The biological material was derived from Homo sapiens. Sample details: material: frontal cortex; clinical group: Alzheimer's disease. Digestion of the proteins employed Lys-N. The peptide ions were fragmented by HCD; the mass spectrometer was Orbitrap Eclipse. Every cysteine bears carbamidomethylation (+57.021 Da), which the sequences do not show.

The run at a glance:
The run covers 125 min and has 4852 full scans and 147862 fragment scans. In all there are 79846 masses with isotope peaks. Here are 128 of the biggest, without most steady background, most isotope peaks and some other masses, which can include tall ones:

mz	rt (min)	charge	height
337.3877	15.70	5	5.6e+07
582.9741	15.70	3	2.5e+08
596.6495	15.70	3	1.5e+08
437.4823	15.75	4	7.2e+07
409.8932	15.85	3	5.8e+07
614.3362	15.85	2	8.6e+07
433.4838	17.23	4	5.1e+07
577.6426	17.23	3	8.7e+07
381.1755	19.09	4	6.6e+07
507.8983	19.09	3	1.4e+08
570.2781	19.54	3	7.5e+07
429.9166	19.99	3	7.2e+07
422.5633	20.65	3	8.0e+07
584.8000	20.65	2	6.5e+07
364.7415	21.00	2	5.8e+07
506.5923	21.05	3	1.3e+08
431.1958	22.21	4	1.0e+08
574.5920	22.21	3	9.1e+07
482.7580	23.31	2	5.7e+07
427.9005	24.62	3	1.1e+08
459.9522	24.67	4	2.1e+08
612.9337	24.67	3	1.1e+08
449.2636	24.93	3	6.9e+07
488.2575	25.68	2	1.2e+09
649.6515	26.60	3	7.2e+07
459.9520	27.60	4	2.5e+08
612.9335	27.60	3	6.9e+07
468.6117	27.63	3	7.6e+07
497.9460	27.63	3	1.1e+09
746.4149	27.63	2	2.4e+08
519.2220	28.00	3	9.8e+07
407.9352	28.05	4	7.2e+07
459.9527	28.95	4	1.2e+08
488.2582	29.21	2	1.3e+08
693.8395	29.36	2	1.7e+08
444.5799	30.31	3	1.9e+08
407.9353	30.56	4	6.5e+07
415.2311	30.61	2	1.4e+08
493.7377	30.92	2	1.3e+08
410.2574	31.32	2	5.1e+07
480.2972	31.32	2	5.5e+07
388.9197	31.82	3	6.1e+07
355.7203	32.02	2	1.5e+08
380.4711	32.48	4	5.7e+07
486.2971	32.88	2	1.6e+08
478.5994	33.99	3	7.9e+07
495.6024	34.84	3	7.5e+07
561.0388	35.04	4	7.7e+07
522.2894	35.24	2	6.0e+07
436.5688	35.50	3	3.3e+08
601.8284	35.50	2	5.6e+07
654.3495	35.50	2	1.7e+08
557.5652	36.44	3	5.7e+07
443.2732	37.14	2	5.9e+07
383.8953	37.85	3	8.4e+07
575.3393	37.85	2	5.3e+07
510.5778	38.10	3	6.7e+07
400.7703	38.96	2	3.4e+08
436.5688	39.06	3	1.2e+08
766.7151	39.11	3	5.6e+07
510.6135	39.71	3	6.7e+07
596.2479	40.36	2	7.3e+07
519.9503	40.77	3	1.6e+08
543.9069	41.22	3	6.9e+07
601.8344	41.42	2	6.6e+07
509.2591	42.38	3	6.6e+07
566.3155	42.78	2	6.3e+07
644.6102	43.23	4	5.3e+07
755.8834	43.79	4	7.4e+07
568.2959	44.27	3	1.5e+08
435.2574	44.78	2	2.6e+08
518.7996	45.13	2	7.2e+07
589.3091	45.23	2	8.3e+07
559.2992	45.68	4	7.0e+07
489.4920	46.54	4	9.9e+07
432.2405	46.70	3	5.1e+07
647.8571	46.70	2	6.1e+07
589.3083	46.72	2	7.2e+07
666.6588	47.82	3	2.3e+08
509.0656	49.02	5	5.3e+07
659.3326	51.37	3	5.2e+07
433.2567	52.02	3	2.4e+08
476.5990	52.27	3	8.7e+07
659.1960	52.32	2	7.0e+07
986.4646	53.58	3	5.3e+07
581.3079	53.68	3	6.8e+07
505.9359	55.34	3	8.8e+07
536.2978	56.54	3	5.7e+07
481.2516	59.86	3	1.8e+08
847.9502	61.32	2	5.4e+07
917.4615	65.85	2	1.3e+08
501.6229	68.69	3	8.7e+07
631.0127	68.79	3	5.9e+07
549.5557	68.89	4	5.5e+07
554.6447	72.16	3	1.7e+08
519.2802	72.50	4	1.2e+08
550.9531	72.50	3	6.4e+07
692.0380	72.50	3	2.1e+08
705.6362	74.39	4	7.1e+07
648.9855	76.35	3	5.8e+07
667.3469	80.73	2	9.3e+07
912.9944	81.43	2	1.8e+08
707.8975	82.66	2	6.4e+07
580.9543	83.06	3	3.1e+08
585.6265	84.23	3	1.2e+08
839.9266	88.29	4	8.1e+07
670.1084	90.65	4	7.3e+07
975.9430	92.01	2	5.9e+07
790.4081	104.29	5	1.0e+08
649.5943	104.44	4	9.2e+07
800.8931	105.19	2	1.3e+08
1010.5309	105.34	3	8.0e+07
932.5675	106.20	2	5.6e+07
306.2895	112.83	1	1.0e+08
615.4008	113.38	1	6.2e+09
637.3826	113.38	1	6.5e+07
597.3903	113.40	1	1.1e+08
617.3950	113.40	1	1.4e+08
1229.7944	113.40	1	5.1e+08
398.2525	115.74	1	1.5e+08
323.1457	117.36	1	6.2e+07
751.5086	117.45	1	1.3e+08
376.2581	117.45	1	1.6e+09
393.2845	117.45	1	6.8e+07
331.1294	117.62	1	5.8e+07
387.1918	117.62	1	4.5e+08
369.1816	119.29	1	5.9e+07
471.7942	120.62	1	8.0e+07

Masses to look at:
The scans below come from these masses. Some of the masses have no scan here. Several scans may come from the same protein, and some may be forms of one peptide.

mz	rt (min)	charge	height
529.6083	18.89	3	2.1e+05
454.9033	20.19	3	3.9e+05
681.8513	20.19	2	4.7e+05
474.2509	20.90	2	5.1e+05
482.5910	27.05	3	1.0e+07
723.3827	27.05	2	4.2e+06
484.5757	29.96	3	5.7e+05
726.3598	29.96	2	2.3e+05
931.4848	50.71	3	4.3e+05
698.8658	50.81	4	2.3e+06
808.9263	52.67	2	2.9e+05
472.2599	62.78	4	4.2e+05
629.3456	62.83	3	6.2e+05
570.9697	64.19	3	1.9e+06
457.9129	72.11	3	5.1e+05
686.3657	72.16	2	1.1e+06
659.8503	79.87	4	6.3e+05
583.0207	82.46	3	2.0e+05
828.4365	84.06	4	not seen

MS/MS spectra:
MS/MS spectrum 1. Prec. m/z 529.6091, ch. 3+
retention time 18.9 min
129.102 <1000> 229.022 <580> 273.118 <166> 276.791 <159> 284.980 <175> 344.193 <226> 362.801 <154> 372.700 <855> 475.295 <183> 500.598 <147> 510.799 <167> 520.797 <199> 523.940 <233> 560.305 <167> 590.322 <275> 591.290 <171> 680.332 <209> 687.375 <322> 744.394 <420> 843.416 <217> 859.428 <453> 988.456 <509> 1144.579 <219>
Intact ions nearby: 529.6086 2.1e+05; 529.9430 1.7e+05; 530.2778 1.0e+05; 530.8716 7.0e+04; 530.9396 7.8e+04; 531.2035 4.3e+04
Marked peaks:
y7 2+	372.700
y9	988.456
y8	859.428
y7	744.394
y6	687.375
y5	590.322
precursor-NH3 3+	523.940
y6 2+	344.193
y11	1144.579
b8	843.416
y13 2+	680.332
y4	475.295
int. SQG	273.118
Candidate sequences:
  KVSQGVEDGPDTKRA - secure

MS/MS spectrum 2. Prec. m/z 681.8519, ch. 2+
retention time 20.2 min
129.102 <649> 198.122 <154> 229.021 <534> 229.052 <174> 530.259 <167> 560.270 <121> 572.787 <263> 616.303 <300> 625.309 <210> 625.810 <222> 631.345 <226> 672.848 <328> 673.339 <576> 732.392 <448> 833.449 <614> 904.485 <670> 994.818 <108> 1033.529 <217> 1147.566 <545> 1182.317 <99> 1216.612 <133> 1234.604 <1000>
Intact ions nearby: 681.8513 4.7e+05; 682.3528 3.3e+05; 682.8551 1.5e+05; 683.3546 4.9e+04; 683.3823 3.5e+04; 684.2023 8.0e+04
Marked peaks:
y12	1234.604
y9	904.485
y8	833.449
precursor-NH3 2+	673.339
y11	1147.566
y7	732.392
precursor-H2O 2+	672.848
b12 2+	616.303
b11 2+	572.787
y6	631.345
y10	1033.529
b5	530.259
b2-H2O	198.122
Candidate sequences:
  KSNEATTGRQASL - secure

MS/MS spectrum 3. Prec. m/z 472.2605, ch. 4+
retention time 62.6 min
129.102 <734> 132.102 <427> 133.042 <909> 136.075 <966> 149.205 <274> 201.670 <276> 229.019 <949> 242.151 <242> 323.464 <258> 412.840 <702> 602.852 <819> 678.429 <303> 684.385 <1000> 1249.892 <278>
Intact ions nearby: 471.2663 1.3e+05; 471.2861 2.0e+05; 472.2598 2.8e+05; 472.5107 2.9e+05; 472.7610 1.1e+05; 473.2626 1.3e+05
Marked peaks:
b12 2+	684.385
Y immonium	136.075
C(cam) immonium	133.042
b11 2+	602.852
y1	132.102
b6	678.429
y2-H2O	242.151
Candidate sequences:
  KLHSLVKPSVDYVCQL - probable

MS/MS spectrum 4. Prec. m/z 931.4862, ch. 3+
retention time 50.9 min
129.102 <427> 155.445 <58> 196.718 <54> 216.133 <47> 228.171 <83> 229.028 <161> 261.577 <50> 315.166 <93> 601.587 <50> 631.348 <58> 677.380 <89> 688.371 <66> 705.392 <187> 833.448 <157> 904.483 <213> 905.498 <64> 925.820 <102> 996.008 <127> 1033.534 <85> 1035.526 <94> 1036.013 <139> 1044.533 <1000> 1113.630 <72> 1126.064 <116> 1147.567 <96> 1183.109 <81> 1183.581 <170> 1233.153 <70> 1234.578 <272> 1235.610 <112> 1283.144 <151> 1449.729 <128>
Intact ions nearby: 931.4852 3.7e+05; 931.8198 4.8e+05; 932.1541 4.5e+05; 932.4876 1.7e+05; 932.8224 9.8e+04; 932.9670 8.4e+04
Compared with scan 2, this peptide measures about 1429.75 Da heavier. Recurring here: that scan's y6, y8, y9, y10 and y11.
Marked peaks:
y20 2+	1044.533
y9	904.483
b6	705.392
y8	833.448
y24 2+	1283.144
y20-NH3 2+	1036.013
y14	1449.729
y19 2+	996.008
y21 2+	1126.064
y11	1147.567
y20-H2O 2+	1035.526
int. TVN	315.166
y10	1033.534
b2	228.171
b10	1113.630
b6-NH3	688.371
y6	631.348
int. SK	216.133
Candidate sequences:
  KVTVNYPPTITESKSNEATTGRQASL - probable

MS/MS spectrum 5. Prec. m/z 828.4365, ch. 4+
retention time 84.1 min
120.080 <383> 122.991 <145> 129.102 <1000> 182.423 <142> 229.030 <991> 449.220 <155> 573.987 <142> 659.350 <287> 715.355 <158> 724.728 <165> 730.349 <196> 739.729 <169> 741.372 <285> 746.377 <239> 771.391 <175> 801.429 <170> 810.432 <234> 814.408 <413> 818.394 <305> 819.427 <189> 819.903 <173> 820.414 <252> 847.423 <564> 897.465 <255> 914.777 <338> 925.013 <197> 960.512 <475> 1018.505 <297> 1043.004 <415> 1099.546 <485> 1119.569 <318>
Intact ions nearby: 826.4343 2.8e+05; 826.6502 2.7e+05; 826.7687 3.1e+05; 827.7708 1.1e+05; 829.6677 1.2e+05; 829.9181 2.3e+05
Marked peaks:
y8	847.423
y9	960.512
F immonium	120.080
b19 2+	1119.569
y6	659.350
y7	746.377
Candidate sequences:
  KNFGVEKIPQSHIQQICETILTSGENLAR - uncertain

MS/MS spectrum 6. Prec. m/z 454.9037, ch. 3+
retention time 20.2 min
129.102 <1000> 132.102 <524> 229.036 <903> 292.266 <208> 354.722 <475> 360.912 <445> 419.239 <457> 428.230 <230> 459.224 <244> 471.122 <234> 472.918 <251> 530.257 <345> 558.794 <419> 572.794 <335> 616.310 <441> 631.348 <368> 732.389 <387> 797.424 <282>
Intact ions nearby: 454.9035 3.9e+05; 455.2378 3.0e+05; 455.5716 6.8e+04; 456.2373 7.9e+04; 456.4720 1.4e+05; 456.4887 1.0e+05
Same neutral mass as scan 2, at another charge and at about the same time. The peaks in common include scan 2's b5, b11 2+, b12 2+, y6 and y7.
Marked peaks:
y1	132.102
b12 2+	616.310
y7	732.389
y6	631.348
b5	530.257
b11 2+	572.794
b4	459.224
Candidate sequences:
  KSNEATTGRQASL - secure

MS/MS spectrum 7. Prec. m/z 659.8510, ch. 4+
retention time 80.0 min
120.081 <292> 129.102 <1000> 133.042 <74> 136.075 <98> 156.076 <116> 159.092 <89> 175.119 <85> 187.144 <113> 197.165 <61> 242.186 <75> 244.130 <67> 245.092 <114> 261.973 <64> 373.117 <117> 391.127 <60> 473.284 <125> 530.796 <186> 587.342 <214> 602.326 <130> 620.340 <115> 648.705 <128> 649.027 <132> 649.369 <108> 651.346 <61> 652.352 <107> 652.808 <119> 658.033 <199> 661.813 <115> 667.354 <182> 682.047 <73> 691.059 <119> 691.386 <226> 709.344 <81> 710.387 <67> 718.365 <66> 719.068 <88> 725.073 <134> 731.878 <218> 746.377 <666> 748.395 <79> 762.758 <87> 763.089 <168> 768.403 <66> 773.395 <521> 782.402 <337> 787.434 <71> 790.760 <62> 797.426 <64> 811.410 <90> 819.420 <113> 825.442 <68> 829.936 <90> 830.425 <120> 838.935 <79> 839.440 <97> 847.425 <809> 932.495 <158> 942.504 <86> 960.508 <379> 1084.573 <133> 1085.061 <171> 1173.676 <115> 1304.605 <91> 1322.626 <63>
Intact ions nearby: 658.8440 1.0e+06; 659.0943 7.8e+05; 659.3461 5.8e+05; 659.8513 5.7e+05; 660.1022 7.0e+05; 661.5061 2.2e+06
Marked peaks:
y8	847.425
y7	746.377
b13-H2O 2+	773.395
y9	960.508
b13 2+	782.402
b6	691.386
b12 2+	731.878
b10 2+	587.342
b9 2+	530.796
b11 2+	667.354
y5	602.326
y4	473.284
b14-NH3 2+	830.425
int. CET-H2O	373.117
b10	1173.676
y12 2+	652.352
b14 2+ isotope	839.440
b14-H2O 2+	829.936
y9-H2O	942.504
y1	175.119
b14 2+	838.935
b2	242.186
C(cam) immonium	133.042
int. CET	391.127
Candidate sequences:
  KIPQSHIQQICETILTSGENLAR - secure

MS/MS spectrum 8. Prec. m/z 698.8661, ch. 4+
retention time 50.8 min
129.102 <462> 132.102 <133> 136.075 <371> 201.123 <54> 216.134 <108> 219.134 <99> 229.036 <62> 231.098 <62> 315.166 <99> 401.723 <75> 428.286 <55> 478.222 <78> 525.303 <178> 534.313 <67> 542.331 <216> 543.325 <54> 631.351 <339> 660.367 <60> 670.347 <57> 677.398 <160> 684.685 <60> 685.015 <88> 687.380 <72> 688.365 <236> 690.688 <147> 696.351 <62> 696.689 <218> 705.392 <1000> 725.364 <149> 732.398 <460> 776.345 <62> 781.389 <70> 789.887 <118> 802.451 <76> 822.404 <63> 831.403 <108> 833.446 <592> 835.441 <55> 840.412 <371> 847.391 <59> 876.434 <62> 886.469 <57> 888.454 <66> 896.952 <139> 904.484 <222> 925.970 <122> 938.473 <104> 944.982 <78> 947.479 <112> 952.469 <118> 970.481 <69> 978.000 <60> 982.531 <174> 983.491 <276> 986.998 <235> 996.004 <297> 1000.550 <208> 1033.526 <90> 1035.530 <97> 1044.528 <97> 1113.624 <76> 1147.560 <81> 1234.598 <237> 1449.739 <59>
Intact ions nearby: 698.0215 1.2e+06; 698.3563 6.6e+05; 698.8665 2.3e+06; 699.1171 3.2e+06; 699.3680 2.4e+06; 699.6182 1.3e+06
The same neutral mass as scan 4, at another charge and at about the same time. Recurring here: scan 4's b10, y6, y8, y9, y10, y11, y19 2+ and y20 2+.
Marked peaks:
b6	705.392
y8	833.446
y7	732.398
y16 2+	840.412
Y immonium	136.075
y6	631.351
y19 2+	996.004
y12	1234.598
b6-NH3	688.365
y19-H2O 2+	986.998
y9	904.484
y20 3+	696.689
b5	542.331
b9	1000.550
b5-NH3	525.303
b9-H2O	982.531
a6	677.398
y14 2+	725.364
y17 2+	896.952
y1	132.102
y15 2+	789.887
y18 2+	947.479
int. SK	216.134
y16-H2O 2+	831.403
y18-H2O 2+	938.473
int. TVN	315.166
y2	219.134
y20 2+	1044.528
y20-H2O 2+	1035.530
y10	1033.526
y11	1147.560
b17 2+	944.982
b10	1113.624
b7	802.451
b7 2+	401.723
b6-H2O	687.380
int. TE	231.098
y9-H2O	886.469
b4	428.286
y2-H2O	201.123
Candidate sequences:
  KVTVNYPPTITESKSNEATTGRQASL - secure

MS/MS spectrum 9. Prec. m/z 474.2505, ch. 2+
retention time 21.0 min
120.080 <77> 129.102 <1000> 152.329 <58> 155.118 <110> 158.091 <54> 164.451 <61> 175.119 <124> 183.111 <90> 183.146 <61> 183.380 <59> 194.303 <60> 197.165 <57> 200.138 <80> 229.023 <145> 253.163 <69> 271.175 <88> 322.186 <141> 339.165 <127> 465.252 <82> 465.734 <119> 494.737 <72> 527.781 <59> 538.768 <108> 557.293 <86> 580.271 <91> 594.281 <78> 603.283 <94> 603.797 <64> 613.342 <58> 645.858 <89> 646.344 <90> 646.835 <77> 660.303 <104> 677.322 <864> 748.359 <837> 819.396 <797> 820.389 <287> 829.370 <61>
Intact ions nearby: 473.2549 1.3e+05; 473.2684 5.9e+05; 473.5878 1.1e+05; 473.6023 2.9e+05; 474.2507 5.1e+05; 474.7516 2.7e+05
Marked peaks:
y5	677.322
y6	748.359
y7	819.396
y2	322.186
y5 2+	339.165
y1	175.119
precursor-NH3 2+	465.734
y5-NH3	660.303
y4	580.271
b2-NH3	183.111
b3	271.175
b2	200.138
F immonium	120.080
b3-H2O	253.163
y1-NH3	158.091
Candidate sequences:
  KAAPEEFR - secure

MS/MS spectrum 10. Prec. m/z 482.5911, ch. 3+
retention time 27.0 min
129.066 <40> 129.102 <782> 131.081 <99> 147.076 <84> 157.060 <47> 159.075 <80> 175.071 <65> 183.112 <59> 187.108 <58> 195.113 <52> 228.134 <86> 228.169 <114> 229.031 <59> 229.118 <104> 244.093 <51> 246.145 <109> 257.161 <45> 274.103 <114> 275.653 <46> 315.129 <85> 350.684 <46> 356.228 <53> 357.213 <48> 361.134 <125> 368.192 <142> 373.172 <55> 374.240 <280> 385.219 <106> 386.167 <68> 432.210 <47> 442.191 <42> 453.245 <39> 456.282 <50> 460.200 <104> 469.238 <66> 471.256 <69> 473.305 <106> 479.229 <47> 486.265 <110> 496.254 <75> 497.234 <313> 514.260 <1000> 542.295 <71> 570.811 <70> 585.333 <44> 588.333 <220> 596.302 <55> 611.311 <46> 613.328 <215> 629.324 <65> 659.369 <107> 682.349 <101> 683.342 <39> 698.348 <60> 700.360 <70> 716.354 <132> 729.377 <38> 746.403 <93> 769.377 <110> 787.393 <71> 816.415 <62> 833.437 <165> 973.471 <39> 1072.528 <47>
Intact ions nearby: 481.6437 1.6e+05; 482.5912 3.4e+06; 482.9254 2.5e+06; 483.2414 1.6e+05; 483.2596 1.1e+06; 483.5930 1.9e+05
Marked peaks:
b5	514.260
b5-NH3	497.234
y3	374.240
y5	588.333
b6	613.328
y8	833.437
b4-NH3	368.192
int. SSAD	361.134
int. SAD	274.103
int. VK	228.169
a5	486.265
b8-H2O	769.377
y2	246.145
y6	659.369
y4	473.305
b4	385.219
y2-NH3	229.118
b7-H2O	682.349
int. SA-CO	131.081
y7	746.403
y2-H2O	228.134
int. ANE	315.129
int. SS-CO	147.076
int. SA	159.075
b5-H2O	496.254
b8	787.393
b7	700.360
int. DVKQ	471.256
int. AANE	386.167
int. SS	175.071
y8-NH3	816.415
b2-NH3	183.112
int. VS	187.108
b6-NH3	596.302
int. SADV	373.172
y3-H2O	356.228
int. NE	244.093
y4-NH3	456.282
y3-NH3	357.213
int. SS-H2O	157.060
b11	1072.528
b7 2+	350.684
int. KQ	257.161
a6	585.333
b7-NH3	683.342
y7-NH3	729.377
Candidate sequences:
  KAANEVSSADVKQV - secure

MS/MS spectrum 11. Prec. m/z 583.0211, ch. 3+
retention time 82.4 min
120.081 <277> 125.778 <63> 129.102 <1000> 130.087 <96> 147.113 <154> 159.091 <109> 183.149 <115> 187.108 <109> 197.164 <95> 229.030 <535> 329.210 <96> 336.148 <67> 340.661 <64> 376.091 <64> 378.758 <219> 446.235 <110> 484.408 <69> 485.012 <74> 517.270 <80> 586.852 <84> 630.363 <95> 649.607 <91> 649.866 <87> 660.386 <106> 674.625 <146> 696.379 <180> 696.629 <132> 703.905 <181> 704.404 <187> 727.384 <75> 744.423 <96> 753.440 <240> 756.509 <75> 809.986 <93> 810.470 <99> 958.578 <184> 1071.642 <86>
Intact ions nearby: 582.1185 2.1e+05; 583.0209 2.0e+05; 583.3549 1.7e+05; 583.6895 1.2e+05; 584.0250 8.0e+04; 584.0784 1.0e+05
Marked peaks:
y1-H2O	129.102
F immonium	120.081
y14 2+	753.440
y7 2+	378.758
y13 2+ isotope	704.404
y9	958.578
y13 2+	703.905
y1	147.113
y12 2+	660.386
y1-NH3	130.087
b14 2+	744.423
y15 2+	809.986
y10	1071.642
y11 2+	586.852
y7	756.509
Candidate sequences:
  KLVSFTLSDLRAVGLK - secure

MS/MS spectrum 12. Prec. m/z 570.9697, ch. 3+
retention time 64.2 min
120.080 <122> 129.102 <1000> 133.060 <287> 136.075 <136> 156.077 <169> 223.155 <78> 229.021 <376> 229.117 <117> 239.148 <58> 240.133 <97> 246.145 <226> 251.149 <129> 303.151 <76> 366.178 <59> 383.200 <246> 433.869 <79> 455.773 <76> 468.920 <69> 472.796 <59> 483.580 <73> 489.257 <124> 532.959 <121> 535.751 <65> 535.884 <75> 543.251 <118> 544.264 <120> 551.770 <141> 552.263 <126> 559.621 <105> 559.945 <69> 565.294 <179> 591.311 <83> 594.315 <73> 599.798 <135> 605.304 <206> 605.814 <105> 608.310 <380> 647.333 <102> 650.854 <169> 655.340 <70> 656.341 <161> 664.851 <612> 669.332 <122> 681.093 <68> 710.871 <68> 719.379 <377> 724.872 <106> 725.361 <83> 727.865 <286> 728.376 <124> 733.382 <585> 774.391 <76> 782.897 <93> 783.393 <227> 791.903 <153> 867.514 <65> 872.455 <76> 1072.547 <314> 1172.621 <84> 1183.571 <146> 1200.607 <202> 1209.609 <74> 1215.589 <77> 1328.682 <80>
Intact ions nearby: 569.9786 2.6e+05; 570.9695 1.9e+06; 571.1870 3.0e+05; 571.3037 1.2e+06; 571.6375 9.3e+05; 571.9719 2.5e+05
Marked peaks:
b11 2+	664.851
b12 2+	733.382
b10 2+	608.310
y1	133.060
y12 2+	727.865
y3	383.200
y13-NH3 2+	783.393
y2	246.145
precursor-NH3 3+	565.294
b11-NH3 2+	656.341
y13 2+	791.903
b9 2+	551.770
b10-NH3 2+	599.798
int. IH	251.149
b2-H2O 2+	120.080
b9-NH3 2+	543.251
y2-NH3	229.117
b12-NH3 2+	724.872
b2-NH3	240.133
y13-H2O 2+	782.897
b11	1328.682
int. IH-CO	223.155
y3-NH3	366.178
b2-H2O	239.148
Candidate sequences:
  KQAEDCITRLIHLN - secure

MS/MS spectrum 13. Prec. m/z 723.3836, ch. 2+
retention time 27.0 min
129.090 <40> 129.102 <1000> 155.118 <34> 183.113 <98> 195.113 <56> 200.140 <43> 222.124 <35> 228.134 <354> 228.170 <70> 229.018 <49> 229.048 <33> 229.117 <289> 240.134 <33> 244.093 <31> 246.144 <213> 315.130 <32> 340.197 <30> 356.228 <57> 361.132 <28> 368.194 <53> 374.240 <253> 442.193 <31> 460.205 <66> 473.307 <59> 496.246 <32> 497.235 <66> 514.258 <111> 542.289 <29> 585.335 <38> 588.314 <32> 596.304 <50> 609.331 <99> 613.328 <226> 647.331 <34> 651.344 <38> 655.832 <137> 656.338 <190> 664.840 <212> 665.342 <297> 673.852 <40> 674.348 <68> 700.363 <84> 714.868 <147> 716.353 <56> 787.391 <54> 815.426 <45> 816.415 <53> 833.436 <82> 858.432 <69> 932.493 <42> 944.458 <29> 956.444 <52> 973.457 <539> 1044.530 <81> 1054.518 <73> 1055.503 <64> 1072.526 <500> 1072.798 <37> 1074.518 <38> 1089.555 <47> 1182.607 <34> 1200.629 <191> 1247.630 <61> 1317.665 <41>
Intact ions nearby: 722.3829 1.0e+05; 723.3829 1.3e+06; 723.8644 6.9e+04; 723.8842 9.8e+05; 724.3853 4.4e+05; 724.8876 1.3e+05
Same neutral mass as scan 10, at another charge and at about the same time. Recurring here: that scan's b6, b7, b8, b11, y2, y3, y4 and y8.
Marked peaks:
b10	973.457
b11	1072.526
y2-H2O	228.134
b13 2+ isotope	665.342
y2-NH3	229.117
y3	374.240
b6	613.328
y2	246.144
b13 2+	664.840
b12	1200.629
b13-NH3 2+	656.338
precursor-NH3 2+	714.868
b13-H2O 2+	655.832
b5	514.258
b2-NH3	183.113
b7	700.363
y8	833.436
y10-NH3	1044.530
b11-H2O	1054.518
int. VK	228.170
b9	858.432
b5-NH3	497.235
b11-NH3	1055.503
y4	473.307
y3-H2O	356.228
b8	787.391
y8-NH3	816.415
b4-NH3	368.194
b6-NH3	596.304
y8-H2O	815.426
b2	200.140
y9	932.493
y13	1317.665
a6	585.335
b12-H2O	1182.607
b5-H2O	496.246
int. ANE	315.130
int. NE	244.093
int. SSAD	361.132
Candidate sequences:
  KAANEVSSADVKQV - secure

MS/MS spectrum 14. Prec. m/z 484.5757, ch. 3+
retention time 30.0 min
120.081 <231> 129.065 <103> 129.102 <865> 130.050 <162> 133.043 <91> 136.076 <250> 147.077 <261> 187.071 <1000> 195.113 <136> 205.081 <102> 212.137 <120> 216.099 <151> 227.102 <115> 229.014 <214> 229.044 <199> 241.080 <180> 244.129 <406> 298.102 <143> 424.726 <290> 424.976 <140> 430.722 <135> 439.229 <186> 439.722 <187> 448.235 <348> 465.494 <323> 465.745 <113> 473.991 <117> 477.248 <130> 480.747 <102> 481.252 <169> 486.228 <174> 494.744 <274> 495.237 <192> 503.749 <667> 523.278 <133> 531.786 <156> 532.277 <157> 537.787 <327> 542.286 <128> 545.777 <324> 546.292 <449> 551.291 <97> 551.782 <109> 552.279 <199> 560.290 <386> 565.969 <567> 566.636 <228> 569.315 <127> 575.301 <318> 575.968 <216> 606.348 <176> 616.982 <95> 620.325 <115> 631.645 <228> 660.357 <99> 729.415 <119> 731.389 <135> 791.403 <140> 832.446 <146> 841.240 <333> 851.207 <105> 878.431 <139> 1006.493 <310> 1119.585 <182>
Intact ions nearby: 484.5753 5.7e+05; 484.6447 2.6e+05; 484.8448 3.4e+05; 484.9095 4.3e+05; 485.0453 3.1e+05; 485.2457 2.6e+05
Marked peaks:
y2-H2O	187.071
b8 2+	503.749
b9 2+	560.290
b8	1006.493
b8-H2O 2+	494.744
F immonium	120.081
b8-NH3 2+	495.237
b7 2+	439.722
b9	1119.585
b6	791.403
b7	878.431
b7-H2O 2+	430.722
b9-NH3 2+	551.782
y2	205.081
b9-H2O 2+	551.291
Candidate sequences:
  KREFTESQLQEG - probable

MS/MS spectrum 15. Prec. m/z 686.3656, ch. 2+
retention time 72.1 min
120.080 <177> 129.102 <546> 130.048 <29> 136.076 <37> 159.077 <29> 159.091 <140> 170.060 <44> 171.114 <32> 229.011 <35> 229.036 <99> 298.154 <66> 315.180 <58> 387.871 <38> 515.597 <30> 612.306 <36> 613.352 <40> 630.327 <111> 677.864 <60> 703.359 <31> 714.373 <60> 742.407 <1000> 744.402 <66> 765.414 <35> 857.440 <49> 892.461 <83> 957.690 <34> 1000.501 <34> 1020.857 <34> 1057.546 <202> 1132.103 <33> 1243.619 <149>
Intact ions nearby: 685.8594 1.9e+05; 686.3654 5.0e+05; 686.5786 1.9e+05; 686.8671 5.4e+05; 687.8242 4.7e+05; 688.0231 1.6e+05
Marked peaks:
y6	742.407
y9	1057.546
y10	1243.619
W immonium	159.091
b5	630.327
b2-NH3	298.154
precursor-NH3 2+	677.864
b2	315.180
y7	857.440
b5-H2O	612.306
y1-H2O	130.048
Candidate sequences:
  KWSLDPRVELE - probable

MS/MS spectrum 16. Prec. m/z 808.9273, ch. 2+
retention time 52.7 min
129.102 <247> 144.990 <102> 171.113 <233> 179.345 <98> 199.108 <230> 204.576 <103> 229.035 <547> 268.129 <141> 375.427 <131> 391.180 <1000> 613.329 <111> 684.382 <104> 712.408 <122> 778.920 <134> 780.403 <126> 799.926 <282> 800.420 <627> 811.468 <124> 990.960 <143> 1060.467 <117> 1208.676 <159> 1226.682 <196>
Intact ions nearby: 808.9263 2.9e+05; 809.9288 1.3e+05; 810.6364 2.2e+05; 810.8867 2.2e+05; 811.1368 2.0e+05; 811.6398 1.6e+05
Marked peaks:
y4	391.180
precursor-NH3 2+	800.420
precursor-H2O 2+	799.926
int. VA	171.113
int. PT	199.108
b12	1226.682
b12-H2O	1208.676
b7	811.468
b6	712.408
b5	613.329
Candidate sequences:
  KQQEVVVAGSSLPTSS - probable

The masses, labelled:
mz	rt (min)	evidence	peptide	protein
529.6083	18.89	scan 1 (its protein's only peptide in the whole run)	KVSQGVEDGPDTKRA	SAE1 (rests on one peptide)
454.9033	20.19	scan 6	KSNEATTGRQASL	LSAMP
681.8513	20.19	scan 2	KSNEATTGRQASL	LSAMP
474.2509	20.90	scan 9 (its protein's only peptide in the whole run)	KAAPEEFR	IGBP1 (rests on one peptide)
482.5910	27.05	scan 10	KAANEVSSADVKQV	LSAMP
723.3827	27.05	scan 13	KAANEVSSADVKQV	LSAMP
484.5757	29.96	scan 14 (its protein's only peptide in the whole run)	KREFTESQLQEG	TAGLN (rests on one peptide)
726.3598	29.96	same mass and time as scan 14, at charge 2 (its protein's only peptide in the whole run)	KREFTESQLQEG	TAGLN (rests on one peptide)
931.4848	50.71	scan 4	KVTVNYPPTITESKSNEATTGRQASL	LSAMP
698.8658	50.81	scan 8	KVTVNYPPTITESKSNEATTGRQASL	LSAMP
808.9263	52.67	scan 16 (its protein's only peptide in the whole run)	KQQEVVVAGSSLPTSS	ACBD3 (rests on one peptide)
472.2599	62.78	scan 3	KLHSLVKPSVDYVCQL	LANCL1
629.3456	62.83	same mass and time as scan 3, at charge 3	KLHSLVKPSVDYVCQL	LANCL1
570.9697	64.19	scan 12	KQAEDCITRLIHLN	LANCL1
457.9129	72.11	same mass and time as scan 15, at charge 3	KWSLDPRVELE	LSAMP
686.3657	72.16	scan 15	KWSLDPRVELE	LSAMP
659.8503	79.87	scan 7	KIPQSHIQQICETILTSGENLAR	LANCL1
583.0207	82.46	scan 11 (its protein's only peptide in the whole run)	KLVSFTLSDLRAVGLK	HECW2 (rests on one peptide)
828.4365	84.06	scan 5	KNFGVEKIPQSHIQQICETILTSGENLAR (uncertain)	LANCL1, if the peptide is right

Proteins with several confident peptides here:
- Scans 2, 4, 6, 8, 10, 13 and 15: 4 peptides of Limbic system-associated membrane protein (LSAMP, Q13449). These scans cover residues 77-87 and 198-237 of its 338 residues.
- Scans 3, 7 and 12: 3 peptides of Glutathione S-transferase LANCL1 (LANCL1, O43813). These scans cover residues 128-141, 173-195 and 239-254 of its 399 residues. Scan 5 may belong here too.